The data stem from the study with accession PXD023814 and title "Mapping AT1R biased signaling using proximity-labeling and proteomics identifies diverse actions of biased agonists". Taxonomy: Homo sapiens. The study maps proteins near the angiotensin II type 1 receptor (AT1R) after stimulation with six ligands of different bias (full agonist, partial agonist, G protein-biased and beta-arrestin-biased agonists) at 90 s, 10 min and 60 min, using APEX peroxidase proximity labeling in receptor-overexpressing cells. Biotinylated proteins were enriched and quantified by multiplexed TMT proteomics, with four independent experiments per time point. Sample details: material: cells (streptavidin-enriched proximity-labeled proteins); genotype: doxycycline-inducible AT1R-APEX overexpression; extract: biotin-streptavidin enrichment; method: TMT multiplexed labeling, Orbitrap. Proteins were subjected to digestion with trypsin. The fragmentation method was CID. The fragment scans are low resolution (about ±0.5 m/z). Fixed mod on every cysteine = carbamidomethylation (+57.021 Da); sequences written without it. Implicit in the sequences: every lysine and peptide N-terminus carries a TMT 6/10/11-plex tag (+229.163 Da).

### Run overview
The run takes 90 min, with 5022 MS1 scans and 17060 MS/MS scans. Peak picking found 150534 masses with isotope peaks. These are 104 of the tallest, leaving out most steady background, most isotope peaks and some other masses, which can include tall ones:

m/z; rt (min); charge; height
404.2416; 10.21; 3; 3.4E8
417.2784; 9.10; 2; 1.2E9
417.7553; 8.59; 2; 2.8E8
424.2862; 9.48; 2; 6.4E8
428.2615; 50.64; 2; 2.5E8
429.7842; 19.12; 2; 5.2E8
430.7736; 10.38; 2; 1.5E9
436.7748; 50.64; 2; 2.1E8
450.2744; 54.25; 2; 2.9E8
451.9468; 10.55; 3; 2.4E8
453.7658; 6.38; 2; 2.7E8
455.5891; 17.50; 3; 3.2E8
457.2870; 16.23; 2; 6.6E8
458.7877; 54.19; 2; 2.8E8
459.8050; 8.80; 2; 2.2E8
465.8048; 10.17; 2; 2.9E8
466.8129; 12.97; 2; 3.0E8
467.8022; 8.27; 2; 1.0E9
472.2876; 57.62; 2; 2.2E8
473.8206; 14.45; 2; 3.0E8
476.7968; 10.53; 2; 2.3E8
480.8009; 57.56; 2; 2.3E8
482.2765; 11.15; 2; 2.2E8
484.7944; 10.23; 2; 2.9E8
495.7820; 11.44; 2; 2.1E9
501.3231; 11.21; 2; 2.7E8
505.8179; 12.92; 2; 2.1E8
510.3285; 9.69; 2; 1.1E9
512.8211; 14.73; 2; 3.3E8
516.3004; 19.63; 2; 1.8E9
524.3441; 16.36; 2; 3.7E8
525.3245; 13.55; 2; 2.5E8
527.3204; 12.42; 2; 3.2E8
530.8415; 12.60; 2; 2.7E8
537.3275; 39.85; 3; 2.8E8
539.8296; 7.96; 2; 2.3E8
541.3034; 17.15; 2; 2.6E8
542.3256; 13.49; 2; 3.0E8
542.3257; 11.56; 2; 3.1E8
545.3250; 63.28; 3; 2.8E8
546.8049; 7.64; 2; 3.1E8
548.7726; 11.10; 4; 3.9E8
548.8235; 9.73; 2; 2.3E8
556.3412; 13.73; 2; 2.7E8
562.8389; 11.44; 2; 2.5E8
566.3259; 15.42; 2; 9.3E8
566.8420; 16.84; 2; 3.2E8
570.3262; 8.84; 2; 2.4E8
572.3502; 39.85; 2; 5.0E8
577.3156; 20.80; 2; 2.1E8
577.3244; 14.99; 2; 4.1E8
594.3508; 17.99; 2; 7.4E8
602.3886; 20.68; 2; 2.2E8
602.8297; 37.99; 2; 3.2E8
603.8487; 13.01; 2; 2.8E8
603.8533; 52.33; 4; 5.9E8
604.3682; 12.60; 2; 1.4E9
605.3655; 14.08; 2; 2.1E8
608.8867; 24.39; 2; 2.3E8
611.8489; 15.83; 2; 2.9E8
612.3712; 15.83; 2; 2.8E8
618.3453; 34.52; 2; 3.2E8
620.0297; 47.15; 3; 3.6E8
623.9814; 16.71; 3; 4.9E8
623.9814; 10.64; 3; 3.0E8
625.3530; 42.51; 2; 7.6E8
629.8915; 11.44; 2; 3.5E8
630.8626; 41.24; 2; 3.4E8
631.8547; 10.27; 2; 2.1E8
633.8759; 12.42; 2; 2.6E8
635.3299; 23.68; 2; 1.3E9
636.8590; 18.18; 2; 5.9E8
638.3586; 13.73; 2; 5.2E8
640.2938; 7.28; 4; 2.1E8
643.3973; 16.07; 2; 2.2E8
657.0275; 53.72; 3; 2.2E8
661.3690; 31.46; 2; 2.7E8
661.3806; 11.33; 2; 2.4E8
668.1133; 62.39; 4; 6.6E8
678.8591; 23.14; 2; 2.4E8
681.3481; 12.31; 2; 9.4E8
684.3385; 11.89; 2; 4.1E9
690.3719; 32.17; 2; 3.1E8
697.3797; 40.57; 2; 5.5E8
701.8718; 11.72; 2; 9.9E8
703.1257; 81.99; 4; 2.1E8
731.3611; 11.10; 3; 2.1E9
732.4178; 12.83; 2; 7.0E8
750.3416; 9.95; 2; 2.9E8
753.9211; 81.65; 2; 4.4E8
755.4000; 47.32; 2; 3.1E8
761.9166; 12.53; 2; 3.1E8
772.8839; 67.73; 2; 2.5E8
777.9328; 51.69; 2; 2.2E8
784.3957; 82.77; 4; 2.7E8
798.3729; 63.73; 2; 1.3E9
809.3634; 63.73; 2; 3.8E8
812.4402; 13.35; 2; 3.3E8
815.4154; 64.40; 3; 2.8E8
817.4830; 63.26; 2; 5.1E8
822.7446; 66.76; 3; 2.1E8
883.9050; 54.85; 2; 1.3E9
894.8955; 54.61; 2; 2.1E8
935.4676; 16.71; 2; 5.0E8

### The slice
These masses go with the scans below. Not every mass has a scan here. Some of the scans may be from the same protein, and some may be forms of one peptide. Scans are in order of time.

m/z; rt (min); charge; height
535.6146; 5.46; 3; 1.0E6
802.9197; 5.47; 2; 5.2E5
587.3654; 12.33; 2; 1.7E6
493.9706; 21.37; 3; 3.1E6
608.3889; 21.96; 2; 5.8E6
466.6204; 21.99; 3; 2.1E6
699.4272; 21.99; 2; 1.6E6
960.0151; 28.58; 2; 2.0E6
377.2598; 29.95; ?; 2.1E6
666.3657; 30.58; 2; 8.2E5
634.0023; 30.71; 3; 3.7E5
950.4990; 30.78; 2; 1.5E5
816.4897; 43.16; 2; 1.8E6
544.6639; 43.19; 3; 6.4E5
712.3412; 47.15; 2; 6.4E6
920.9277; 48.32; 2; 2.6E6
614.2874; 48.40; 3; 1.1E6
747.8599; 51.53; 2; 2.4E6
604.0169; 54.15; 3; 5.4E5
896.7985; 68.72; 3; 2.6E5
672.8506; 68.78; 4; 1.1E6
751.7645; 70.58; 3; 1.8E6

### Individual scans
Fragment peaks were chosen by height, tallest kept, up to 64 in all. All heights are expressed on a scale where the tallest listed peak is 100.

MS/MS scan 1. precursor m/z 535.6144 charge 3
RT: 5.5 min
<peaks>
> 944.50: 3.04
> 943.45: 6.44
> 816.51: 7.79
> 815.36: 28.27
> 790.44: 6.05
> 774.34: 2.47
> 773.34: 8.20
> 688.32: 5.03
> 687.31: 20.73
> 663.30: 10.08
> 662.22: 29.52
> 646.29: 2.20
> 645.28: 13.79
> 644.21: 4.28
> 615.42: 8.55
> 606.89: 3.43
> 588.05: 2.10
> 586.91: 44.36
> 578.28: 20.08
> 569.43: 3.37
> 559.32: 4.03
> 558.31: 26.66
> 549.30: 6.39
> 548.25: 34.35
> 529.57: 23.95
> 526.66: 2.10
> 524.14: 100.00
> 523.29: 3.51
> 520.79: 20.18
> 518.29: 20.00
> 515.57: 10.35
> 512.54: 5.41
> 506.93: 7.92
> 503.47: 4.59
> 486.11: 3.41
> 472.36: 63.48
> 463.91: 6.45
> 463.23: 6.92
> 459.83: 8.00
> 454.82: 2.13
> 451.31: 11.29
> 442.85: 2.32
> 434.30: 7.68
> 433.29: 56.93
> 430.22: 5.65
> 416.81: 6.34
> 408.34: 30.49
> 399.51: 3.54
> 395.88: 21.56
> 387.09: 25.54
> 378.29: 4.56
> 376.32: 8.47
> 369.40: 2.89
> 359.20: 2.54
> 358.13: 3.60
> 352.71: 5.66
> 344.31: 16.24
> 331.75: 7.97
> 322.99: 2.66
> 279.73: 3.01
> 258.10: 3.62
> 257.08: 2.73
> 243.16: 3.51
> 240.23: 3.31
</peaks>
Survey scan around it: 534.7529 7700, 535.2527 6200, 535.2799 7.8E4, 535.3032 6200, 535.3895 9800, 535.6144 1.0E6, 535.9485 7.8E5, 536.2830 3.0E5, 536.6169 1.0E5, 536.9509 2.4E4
What each peak is: 376.32 (y1); 433.29 (y2); 548.25 (y3); 662.22 (y4); 790.44 (y5); 395.88 (y5++); 459.83 (y6++); 524.14 (y7++); 430.22 (b2); 558.31 (b3); 687.31 (b4); 344.31 (b4++); 815.36 (b5); 408.34 (b5++); 943.45 (b6); 472.36 (b6++); 586.91 (b8++); 615.42 (b9++); 645.28 (y4-NH3); 773.34 (y5-NH3); 434.30 (y2 isotope); 549.30 (y3 isotope); 559.32 (b3 isotope); 646.29 (y4-NH3 isotope); 663.30 (y4 isotope); 688.32 (b4 isotope); 774.34 (y5-NH3 isotope); 816.51 (b5 isotope); 944.50 (b6 isotope)
Proposed peptide: EAQEQQNDGK
Posterior probability: 0.99
From: Roundabout homolog 1 (ROBO1, Q9Y6N7)

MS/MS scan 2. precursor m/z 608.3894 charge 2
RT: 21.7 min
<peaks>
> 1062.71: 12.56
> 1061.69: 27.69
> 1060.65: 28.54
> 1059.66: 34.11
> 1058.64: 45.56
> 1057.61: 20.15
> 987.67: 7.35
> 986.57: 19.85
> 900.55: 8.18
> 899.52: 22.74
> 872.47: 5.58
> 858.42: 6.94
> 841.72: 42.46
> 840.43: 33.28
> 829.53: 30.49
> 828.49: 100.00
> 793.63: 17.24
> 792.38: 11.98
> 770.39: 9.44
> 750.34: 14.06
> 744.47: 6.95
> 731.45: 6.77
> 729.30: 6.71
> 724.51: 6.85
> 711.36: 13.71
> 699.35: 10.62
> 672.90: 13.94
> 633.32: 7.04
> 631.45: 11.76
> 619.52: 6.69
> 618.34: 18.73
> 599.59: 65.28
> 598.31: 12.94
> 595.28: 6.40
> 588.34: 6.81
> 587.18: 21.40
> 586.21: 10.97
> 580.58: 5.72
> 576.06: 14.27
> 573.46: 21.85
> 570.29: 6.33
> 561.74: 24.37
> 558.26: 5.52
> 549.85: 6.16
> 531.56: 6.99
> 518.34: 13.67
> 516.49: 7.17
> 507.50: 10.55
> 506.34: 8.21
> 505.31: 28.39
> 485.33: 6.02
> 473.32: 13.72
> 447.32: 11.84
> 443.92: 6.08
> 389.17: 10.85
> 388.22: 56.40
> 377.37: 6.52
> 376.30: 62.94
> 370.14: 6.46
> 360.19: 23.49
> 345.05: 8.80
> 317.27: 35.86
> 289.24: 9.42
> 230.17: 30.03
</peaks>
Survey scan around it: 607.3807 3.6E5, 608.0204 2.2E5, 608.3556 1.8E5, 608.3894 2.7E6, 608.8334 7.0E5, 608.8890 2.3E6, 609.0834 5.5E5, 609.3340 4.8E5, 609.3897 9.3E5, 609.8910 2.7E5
What each peak is: 376.30 (y1); 505.31 (y2); 618.34 (y3); 731.45 (y4); 828.49 (y5); 899.52 (y6); 317.27 (b1); 388.22 (b2); 485.33 (b3); 598.31 (b4); 711.36 (b5); 840.43 (b6); 370.14 (b2-H2O); 289.24 (a1); 360.19 (a2); 570.29 (a4); 599.59 (parent-H2O++); 377.37 (y1 isotope); 389.17 (b2 isotope); 506.34 (y2 isotope); 619.52 (y3 isotope); 829.53 (y5 isotope); 900.55 (y6 isotope)
Proposed peptide: SAPILEK
Posterior probability: 0.99
From: WAS/WASL-interacting protein family member 2 (WIPF2, Q8TF74)

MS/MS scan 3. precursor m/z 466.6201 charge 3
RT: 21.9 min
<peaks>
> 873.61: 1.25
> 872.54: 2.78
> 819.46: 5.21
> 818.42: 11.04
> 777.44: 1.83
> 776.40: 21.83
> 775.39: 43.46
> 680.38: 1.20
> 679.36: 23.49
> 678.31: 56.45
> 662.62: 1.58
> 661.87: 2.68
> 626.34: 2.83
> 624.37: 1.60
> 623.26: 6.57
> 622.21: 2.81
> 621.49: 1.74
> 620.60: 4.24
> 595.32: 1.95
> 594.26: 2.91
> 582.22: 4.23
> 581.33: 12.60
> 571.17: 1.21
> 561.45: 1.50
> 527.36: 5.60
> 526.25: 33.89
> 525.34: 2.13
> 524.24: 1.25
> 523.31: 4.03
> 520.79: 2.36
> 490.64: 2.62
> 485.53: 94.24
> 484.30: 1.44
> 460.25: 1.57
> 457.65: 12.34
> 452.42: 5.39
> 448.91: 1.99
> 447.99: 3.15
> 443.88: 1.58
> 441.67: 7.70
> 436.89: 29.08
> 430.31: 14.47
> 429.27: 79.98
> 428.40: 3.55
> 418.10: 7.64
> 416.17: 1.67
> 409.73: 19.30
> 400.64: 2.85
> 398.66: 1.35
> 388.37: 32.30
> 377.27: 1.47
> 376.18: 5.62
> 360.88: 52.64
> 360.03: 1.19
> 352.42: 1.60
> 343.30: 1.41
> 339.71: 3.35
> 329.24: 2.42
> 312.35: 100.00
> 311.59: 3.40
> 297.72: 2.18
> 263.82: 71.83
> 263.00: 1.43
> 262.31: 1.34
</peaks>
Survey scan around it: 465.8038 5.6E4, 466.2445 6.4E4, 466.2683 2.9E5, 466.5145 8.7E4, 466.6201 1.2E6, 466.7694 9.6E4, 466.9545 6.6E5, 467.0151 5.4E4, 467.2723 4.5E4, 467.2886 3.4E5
What each peak is: 581.33 (y5); 678.31 (y6); 339.71 (y6++); 775.39 (y7); 388.37 (y7++); 872.54 (y8); 436.89 (y8++); 485.53 (y9++); 520.79 (y10++); 429.27 (b3); 526.25 (b4); 263.82 (b4++); 623.26 (b5); 312.35 (b5++); 360.88 (b6++); 409.73 (b7++); 457.65 (b8++); 430.31 (b3 isotope); 527.36 (b4 isotope); 582.22 (y5 isotope); 624.37 (b5 isotope); 679.36 (y6 isotope); 776.40 (y7 isotope); 873.61 (y8 isotope)
Proposed peptide: GAAPPPPPPVIR
Posterior probability: 0.99
From: WAS/WASL-interacting protein family member 2 (WIPF2, Q8TF74)

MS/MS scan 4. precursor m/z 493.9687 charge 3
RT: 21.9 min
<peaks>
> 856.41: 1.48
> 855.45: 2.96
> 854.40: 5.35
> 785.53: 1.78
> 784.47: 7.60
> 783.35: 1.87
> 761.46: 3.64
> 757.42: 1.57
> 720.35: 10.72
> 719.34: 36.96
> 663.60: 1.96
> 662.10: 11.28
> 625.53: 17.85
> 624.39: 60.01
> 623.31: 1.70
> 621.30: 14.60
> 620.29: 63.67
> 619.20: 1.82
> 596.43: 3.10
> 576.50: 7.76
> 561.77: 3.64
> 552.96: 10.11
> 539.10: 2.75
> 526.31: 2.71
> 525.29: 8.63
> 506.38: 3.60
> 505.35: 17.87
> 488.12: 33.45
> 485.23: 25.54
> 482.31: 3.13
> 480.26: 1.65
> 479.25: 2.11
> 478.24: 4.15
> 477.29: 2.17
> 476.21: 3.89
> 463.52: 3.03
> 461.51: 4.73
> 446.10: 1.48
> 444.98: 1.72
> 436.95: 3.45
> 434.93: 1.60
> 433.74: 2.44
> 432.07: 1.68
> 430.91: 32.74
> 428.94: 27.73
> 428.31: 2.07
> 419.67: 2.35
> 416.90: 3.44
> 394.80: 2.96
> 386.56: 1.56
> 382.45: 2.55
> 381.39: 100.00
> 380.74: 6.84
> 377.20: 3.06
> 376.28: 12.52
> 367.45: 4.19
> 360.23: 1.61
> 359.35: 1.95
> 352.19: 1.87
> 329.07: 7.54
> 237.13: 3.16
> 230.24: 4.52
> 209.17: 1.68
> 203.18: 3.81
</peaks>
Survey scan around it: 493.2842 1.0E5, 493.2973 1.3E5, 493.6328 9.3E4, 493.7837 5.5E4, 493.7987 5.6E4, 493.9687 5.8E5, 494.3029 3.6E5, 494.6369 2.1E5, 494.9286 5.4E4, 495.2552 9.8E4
What each peak is: 376.28 (y1); 505.35 (y2); 620.29 (y3); 719.34 (y4); 428.94 (y5++); 478.24 (y6++); 576.50 (y8++); 525.29 (b3); 624.39 (b4); 761.46 (b5); 381.39 (b5++); 430.91 (b6++); 552.96 (b8++); 377.20 (y1 isotope); 506.38 (y2 isotope); 526.31 (b3 isotope); 621.30 (y3 isotope); 625.53 (b4 isotope); 720.35 (y4 isotope)
Proposed peptide: VPVVHVDEK
Posterior probability: 0.99
From: Nuclear pore membrane glycoprotein 210 (NUP210, Q8TEM1)

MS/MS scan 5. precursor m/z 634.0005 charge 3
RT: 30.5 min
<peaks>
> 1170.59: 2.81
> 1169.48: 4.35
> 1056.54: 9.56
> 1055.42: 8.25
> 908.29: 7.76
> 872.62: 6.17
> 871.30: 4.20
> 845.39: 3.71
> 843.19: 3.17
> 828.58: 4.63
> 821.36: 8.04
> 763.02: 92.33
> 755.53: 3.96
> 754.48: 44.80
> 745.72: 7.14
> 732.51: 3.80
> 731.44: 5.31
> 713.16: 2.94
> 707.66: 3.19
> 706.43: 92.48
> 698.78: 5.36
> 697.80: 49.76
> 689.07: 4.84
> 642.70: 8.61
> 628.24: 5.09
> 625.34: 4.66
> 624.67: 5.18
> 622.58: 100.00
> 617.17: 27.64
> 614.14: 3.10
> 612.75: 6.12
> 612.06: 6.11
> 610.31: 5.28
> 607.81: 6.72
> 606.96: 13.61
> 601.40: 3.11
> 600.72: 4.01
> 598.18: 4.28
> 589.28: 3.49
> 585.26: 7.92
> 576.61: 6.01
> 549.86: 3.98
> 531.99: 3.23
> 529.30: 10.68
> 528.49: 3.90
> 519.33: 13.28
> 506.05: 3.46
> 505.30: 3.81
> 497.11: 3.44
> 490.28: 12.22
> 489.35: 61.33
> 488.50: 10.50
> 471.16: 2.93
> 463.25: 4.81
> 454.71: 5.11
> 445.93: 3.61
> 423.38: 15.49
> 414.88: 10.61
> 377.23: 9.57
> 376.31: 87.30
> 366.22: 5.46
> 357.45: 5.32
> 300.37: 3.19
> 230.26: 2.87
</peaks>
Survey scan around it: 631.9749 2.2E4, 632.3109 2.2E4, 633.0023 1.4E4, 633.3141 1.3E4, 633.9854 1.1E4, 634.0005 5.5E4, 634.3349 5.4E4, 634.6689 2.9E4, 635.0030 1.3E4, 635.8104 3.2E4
What each peak is: 376.31 (y1); 489.35 (y2); 617.17 (y3); 731.44 (y4); 845.39 (y5); 423.38 (y5++); 821.36 (b5); 908.29 (b6); 454.71 (b6++); 1055.42 (b7); 1169.48 (b8); 585.26 (b8++); 642.70 (b9++); 763.02 (b11++); 519.33 (b7-H2O++); 706.43 (b4 or b10++); 377.23 (y1 isotope); 490.28 (y2 isotope); 1170.59 (b8 isotope)
Proposed peptide: LSEM(ox)DSFNNQLK
Posterior probability: 0.99
From: Intersectin-2 (ITSN2, Q9NZM3)

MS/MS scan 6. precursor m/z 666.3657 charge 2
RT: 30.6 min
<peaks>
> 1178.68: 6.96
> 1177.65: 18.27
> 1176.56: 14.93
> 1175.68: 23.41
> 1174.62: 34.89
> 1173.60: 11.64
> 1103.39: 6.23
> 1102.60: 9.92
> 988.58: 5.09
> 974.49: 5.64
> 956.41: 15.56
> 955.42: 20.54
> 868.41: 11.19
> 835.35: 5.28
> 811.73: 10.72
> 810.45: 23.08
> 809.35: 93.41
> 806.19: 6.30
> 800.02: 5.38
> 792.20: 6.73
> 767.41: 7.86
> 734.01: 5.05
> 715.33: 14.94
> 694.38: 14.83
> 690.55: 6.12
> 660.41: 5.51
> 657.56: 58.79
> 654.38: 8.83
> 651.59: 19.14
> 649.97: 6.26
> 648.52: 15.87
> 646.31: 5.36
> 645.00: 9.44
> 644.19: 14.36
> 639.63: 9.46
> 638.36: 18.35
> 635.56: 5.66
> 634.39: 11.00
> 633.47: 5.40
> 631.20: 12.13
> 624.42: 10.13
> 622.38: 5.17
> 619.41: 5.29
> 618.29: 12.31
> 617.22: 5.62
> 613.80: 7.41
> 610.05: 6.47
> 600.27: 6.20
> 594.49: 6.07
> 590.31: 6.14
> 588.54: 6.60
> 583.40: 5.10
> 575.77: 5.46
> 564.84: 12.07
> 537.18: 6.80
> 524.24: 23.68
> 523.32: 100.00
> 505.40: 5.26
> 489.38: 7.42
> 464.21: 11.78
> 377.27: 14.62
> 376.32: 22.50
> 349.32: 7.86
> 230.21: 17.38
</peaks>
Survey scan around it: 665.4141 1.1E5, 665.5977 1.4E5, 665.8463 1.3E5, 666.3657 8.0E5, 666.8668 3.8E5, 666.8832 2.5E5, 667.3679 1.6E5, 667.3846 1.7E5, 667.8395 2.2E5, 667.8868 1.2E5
What each peak is: 376.32 (y1); 523.32 (y2); 638.36 (y3); 767.41 (y4); 868.41 (y5); 955.42 (y6); 464.21 (b2); 694.38 (b4); 809.35 (b5); 505.40 (y2-H2O); 349.32 (a1); 657.56 (parent-H2O++); 524.24 (y2 isotope); 810.45 (b5 isotope)
Proposed peptide: FSTEDFK
Posterior probability: 0.99
From: Autophagy-related protein 2 homolog B (ATG2B, Q96BY7)

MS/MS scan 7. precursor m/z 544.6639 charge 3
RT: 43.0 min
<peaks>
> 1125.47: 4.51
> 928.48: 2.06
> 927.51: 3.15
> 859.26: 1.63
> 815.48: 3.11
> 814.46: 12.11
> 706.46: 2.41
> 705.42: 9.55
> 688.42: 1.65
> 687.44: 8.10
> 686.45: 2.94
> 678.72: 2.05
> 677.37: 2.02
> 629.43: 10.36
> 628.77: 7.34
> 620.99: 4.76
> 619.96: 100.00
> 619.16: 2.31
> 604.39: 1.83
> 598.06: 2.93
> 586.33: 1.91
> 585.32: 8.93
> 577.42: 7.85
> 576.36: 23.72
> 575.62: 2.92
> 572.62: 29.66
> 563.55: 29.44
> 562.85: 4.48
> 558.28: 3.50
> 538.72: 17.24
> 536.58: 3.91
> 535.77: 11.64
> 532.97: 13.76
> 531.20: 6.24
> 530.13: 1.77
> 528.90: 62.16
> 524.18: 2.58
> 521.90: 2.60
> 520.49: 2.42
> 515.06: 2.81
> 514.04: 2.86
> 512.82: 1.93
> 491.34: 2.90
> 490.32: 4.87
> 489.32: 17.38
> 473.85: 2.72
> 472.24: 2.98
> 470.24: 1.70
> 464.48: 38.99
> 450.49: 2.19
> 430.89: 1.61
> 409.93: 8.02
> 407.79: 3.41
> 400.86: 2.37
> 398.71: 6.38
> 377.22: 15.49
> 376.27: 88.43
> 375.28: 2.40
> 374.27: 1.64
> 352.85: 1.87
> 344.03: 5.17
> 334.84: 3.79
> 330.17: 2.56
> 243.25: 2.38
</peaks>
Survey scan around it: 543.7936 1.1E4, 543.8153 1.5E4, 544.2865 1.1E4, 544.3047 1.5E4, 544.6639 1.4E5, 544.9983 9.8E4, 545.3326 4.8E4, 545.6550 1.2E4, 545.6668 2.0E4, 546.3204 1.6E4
What each peak is: 376.27 (y1); 489.32 (y2); 576.36 (y3); 705.42 (y4); 409.93 (y5++); 473.85 (y6++); 472.24 (b2); 585.32 (b3); 686.45 (b4); 814.46 (b5); 407.79 (b5++); 927.51 (b6); 464.48 (b6++); 528.90 (b7++); 572.62 (b8++); 558.28 (y3-H2O); 687.44 (y4-H2O); 398.71 (b5-H2O++); 563.55 (b8-H2O++); 619.96 (b9-H2O++); 538.72 (parent-H2O+++); 377.22 (y1 isotope); 490.32 (y2 isotope); 577.42 (y3 isotope); 586.33 (b3 isotope); 688.42 (y4-H2O isotope); 706.46 (y4 isotope); 815.48 (b5 isotope); 928.48 (b6 isotope)
Proposed peptide: NQITQLESLK
Posterior probability: 0.99
From: Centrosomal protein of 55 kDa (CEP55, Q53EZ4)

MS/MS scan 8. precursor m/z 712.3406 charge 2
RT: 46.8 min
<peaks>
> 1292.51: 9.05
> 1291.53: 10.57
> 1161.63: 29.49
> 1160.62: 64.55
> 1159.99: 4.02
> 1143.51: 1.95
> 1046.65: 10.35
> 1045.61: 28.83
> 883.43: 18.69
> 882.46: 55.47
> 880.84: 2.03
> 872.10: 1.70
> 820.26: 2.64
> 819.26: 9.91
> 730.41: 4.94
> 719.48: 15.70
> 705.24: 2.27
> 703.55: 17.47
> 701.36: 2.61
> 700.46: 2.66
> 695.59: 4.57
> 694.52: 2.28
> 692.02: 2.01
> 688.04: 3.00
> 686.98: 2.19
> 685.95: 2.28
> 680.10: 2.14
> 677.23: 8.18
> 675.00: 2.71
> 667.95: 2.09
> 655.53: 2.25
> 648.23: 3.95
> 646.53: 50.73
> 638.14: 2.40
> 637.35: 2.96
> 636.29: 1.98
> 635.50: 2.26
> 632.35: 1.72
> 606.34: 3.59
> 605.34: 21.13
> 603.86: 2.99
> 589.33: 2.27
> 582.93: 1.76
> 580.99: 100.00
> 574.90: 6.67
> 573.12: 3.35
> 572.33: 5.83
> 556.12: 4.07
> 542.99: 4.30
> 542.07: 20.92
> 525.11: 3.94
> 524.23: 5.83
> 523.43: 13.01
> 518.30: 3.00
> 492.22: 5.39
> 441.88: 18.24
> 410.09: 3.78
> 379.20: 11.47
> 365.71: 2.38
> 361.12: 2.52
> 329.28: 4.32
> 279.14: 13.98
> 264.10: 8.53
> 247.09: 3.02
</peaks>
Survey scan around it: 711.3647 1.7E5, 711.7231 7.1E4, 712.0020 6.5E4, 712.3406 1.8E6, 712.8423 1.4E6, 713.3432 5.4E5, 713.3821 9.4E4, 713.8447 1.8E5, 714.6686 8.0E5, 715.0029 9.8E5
What each peak is: 264.10 (y2); 379.20 (y3); 542.07 (y4); 705.24 (y5); 819.26 (y6); 329.28 (b1); 492.22 (b2); 605.34 (b3); 719.48 (b4); 882.46 (b5); 1045.61 (b6); 1160.62 (b7); 1291.53 (b8); 247.09 (y2-NH3); 361.12 (y3-H2O); 1143.51 (b7-NH3); 703.55 (parent-H2O++); 542.99 (y4 isotope); 606.34 (b3 isotope); 820.26 (y6 isotope); 883.43 (b5 isotope); 1046.65 (b6 isotope); 1161.63 (b7 isotope); 1292.51 (b8 isotope)
Proposed peptide: VYINYYDMN
Posterior probability: 0.99
From: Macrophage migration inhibitory factor (MIF, P14174)

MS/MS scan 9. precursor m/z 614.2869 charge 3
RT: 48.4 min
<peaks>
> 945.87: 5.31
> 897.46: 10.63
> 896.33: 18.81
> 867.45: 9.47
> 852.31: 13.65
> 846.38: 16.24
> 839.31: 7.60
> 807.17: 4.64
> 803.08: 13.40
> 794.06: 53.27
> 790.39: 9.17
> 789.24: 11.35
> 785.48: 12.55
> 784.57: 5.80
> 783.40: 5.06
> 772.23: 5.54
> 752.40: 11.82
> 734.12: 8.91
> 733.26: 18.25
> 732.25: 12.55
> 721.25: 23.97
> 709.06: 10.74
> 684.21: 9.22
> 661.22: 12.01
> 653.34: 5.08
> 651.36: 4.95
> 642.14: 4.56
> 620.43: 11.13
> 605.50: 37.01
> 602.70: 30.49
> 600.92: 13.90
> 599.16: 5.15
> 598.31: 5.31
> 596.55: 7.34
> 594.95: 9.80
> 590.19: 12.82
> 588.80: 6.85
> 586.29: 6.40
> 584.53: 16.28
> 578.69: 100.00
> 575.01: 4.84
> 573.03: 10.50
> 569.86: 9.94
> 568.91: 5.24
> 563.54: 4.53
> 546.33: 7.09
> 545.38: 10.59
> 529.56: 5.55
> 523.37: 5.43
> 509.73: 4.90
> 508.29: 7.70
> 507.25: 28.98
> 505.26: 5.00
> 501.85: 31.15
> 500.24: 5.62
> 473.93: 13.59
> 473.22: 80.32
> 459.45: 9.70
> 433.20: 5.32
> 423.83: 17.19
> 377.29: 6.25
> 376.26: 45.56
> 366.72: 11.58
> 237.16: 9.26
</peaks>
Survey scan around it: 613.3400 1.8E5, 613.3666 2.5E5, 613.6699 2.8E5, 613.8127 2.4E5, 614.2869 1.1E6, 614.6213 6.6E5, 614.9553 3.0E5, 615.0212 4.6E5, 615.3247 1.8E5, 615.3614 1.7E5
What each peak is: 237.16 (y2); 653.34 (y6); 839.31 (y7); 896.33 (y8); 590.19 (b3); 661.22 (b4); 732.25 (b5); 846.38 (b6); 473.22 (b7++); 501.85 (b8++); 594.95 (b9++); 709.06 (b11++); 752.40 (b12++); 803.08 (b13++); 794.06 (b13-H2O++); 867.45 (b14-H2O++); 897.46 (y8 isotope)
Proposed peptide: DMNAANVGWNNSTFA
Posterior probability: 0.90
From: Macrophage migration inhibitory factor (MIF, P14174)

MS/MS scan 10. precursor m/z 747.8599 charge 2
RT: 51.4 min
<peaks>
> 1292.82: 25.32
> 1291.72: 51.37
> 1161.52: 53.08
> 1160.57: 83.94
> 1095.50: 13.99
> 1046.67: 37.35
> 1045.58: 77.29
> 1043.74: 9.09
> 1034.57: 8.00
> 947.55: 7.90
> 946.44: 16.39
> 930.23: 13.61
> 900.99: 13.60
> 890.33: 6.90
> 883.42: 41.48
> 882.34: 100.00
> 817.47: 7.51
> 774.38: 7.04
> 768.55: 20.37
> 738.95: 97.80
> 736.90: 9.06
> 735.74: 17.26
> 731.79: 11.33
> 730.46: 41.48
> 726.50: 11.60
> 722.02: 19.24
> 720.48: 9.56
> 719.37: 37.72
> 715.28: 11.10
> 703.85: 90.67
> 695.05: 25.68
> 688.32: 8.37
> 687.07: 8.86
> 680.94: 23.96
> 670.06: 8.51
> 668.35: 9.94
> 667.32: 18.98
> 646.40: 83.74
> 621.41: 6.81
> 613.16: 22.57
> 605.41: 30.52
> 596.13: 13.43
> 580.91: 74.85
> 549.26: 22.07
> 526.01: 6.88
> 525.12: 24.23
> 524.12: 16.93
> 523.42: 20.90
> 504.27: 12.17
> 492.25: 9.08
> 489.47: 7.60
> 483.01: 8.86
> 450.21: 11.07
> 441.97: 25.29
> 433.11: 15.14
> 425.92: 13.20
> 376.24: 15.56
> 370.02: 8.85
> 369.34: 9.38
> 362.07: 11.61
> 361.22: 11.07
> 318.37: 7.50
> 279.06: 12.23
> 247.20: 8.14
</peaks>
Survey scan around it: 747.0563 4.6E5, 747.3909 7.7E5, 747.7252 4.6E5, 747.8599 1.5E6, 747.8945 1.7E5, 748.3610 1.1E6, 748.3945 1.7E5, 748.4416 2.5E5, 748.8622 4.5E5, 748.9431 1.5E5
Compared with scan 8, the neutral mass is about 71.04 Da heavier. The peaks in common include scan 8's b2, b3, b4, b5, b6, b7 and b8. Shifted by that mass: that scan's y3 to 450.21 (y4 here), y4 to 613.16 (y5 here), y6 to 890.33 (y7 here).
What each peak is: 450.21 (y4); 613.16 (y5); 890.33 (y7); 492.25 (b2); 605.41 (b3); 719.37 (b4); 882.34 (b5); 1045.58 (b6); 1160.57 (b7); 1291.72 (b8); 433.11 (y4-NH3); 738.95 (parent-H2O++); 720.48 (b4 isotope); 883.42 (b5 isotope); 1046.67 (b6 isotope); 1161.52 (b7 isotope); 1292.82 (b8 isotope)
Proposed peptide: VYINYYDMNA
Posterior probability: 0.99
From: Macrophage migration inhibitory factor (MIF, P14174)

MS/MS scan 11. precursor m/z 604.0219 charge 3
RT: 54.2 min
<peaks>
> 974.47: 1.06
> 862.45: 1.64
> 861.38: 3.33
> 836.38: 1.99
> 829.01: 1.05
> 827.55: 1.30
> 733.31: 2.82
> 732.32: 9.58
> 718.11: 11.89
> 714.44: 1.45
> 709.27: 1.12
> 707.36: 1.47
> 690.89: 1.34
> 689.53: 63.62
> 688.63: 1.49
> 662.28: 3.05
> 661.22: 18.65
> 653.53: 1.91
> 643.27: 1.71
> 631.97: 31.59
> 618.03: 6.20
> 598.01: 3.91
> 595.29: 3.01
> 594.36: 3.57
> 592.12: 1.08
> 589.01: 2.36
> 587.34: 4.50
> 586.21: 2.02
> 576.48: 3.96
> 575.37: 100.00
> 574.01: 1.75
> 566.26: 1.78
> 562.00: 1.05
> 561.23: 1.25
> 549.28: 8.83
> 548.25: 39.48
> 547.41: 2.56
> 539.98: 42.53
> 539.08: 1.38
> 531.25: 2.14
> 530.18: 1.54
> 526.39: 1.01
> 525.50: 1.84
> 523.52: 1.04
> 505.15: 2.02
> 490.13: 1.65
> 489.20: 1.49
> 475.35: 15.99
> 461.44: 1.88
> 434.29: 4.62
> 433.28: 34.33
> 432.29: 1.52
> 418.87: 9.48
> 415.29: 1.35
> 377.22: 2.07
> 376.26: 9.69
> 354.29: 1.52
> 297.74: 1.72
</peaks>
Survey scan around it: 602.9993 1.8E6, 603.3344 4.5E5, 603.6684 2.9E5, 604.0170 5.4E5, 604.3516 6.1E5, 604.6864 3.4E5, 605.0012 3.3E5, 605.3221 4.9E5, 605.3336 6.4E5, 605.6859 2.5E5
What each peak is: 376.26 (y1); 433.28 (y2); 548.25 (y3); 661.22 (y4); 732.32 (y5); 861.38 (y6); 594.36 (b3); 418.87 (b5++); 475.35 (b6++); 539.98 (b7++); 575.37 (b8++); 631.97 (b9++); 689.53 (b10++); 718.11 (b11++); 598.01 (parent-H2O+++); 377.22 (y1 isotope); 434.29 (y2 isotope); 549.28 (y3 isotope); 662.28 (y4 isotope); 733.31 (y5 isotope); 862.45 (y6 isotope)
Proposed peptide: NLHLELEALN(deam)GK
Posterior probability: 0.99
From: Intersectin-2 (ITSN2, Q9NZM3)

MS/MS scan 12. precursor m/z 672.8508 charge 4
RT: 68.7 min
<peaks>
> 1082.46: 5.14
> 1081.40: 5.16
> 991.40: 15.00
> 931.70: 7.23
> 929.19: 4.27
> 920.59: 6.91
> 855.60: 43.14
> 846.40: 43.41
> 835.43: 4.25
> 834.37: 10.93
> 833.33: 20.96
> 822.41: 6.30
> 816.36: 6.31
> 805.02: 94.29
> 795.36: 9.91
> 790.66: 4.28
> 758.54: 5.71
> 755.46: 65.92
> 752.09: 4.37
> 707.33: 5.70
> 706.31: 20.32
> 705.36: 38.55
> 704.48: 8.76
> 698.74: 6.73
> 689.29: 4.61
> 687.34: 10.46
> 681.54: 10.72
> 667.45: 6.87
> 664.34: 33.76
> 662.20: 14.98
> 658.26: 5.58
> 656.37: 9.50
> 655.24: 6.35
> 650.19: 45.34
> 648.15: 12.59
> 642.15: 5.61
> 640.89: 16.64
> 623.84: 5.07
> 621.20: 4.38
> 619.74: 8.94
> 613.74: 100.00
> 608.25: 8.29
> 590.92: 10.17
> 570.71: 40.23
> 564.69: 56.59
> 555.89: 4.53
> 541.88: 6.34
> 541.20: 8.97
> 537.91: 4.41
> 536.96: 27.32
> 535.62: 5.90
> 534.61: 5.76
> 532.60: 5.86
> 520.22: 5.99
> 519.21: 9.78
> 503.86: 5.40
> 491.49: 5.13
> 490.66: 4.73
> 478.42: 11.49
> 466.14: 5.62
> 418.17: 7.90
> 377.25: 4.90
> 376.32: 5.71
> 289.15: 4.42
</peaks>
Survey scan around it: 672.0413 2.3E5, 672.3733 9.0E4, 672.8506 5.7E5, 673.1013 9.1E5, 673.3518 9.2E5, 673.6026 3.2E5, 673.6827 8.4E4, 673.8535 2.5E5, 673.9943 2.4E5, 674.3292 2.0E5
What each peak is: 289.15 (y2); 418.17 (y3); 519.21 (y4); 648.15 (y5); 705.36 (y6); 833.33 (y7); 1081.40 (y9); 541.20 (y9++); 590.92 (y10++); 608.25 (b3); 478.42 (b6++); 650.19 (b9++); 816.36 (y7-NH3); 795.36 (b12-H2O++); 706.31 (y6 isotope); 834.37 (y7 isotope)
Proposed peptide: QLHEFAITEPLVTFQGETENR
Posterior probability: 0.99
From: Centrosomal protein of 55 kDa (CEP55, Q53EZ4)

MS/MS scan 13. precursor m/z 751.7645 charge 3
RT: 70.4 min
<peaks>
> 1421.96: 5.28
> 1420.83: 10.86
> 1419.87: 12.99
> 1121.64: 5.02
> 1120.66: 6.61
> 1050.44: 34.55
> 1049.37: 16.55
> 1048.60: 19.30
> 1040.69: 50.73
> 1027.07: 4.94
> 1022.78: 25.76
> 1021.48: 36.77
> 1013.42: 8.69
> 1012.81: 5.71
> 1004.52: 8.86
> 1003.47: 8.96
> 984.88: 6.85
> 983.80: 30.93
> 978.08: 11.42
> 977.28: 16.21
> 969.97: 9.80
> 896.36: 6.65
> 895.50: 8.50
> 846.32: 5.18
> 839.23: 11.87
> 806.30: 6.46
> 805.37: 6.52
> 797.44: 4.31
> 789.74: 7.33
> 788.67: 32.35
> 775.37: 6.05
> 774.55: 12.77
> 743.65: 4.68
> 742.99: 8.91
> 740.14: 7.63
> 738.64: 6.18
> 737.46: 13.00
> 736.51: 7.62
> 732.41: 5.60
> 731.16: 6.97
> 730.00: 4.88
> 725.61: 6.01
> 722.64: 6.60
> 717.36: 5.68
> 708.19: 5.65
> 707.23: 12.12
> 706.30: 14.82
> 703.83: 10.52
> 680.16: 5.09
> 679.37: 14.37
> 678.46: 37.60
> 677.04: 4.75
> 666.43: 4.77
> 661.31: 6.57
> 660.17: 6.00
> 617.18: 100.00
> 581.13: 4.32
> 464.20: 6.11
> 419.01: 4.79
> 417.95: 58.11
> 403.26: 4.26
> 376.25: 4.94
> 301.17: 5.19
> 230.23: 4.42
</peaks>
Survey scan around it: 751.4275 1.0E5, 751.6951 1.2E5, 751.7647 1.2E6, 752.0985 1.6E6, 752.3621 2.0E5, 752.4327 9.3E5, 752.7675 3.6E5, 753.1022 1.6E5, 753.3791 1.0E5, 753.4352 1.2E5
What each peak is: 678.46 (y6); 417.95 (y7++); 774.55 (y14++); 839.23 (y15++); 895.50 (y16++); 977.28 (y17++); 301.17 (b1); 464.20 (b2); 706.30 (b4); 805.37 (b5); 1021.48 (b7); 1120.66 (b8); 1419.87 (b11); 788.67 (b12++); 983.80 (b16++); 661.31 (y6-NH3); 617.18 (y11++ or b9++); 1003.47 (b7-H2O or y9-NH3); 679.37 (y6 isotope); 1121.64 (b8 isotope); 1420.83 (b11 isotope)
Proposed peptide: AYLEVTDVIADRPPPVIR
Posterior probability: 0.99
From: Roundabout homolog 1 (ROBO1, Q9Y6N7)

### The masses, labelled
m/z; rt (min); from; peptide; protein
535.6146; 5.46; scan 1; EAQEQQNDGK; ROBO1
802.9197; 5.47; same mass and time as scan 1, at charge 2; EAQEQQNDGK; ROBO1
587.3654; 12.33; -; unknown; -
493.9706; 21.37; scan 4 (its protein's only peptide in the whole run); VPVVHVDEK; NUP210 (rests on one peptide)
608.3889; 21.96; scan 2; SAPILEK; WIPF2
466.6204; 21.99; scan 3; GAAPPPPPPVIR; WIPF2
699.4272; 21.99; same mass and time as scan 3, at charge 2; GAAPPPPPPVIR; WIPF2
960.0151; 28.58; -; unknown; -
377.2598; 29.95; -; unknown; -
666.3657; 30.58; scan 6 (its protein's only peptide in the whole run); FSTEDFK; ATG2B (rests on one peptide)
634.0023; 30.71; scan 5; LSEM(ox)DSFNNQLK; ITSN2
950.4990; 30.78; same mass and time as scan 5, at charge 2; LSEM(ox)DSFNNQLK; ITSN2
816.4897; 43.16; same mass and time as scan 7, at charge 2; NQITQLESLK; CEP55
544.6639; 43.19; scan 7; NQITQLESLK; CEP55
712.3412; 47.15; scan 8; VYINYYDMN; MIF
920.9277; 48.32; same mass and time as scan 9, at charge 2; DMNAANVGWNNSTFA; MIF
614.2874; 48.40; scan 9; DMNAANVGWNNSTFA; MIF
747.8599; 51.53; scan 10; VYINYYDMNA; MIF
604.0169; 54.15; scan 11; NLHLELEALN(deam)GK; ITSN2
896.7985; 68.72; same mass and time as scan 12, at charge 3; QLHEFAITEPLVTFQGETENR; CEP55
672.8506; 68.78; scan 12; QLHEFAITEPLVTFQGETENR; CEP55
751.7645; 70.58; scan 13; AYLEVTDVIADRPPPVIR; ROBO1

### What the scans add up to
- Scans 1 and 13: 2 peptides of Roundabout homolog 1 (ROBO1, Q9Y6N7). These scans cover residues 441-458 and 1552-1561 of its 1651 residues.
- Scans 2 and 3: 2 peptides of WAS/WASL-interacting protein family member 2 (WIPF2, Q8TF74). These scans cover residues 60-66 and 322-333 of its 440 residues.
- Scans 5 and 11: 2 peptides of Intersectin-2 (ITSN2, Q9NZM3). These scans cover residues 490-501 and 610-621 of its 1697 residues.
- Scans 7 and 12: 2 peptides of Centrosomal protein of 55 kDa (CEP55, Q53EZ4). These scans cover residues 389-419 of its 464 residues.
- Scans 8, 9 and 10: 3 peptides of Macrophage migration inhibitory factor (MIF, P14174). These scans cover residues 95-115 of its 115 residues.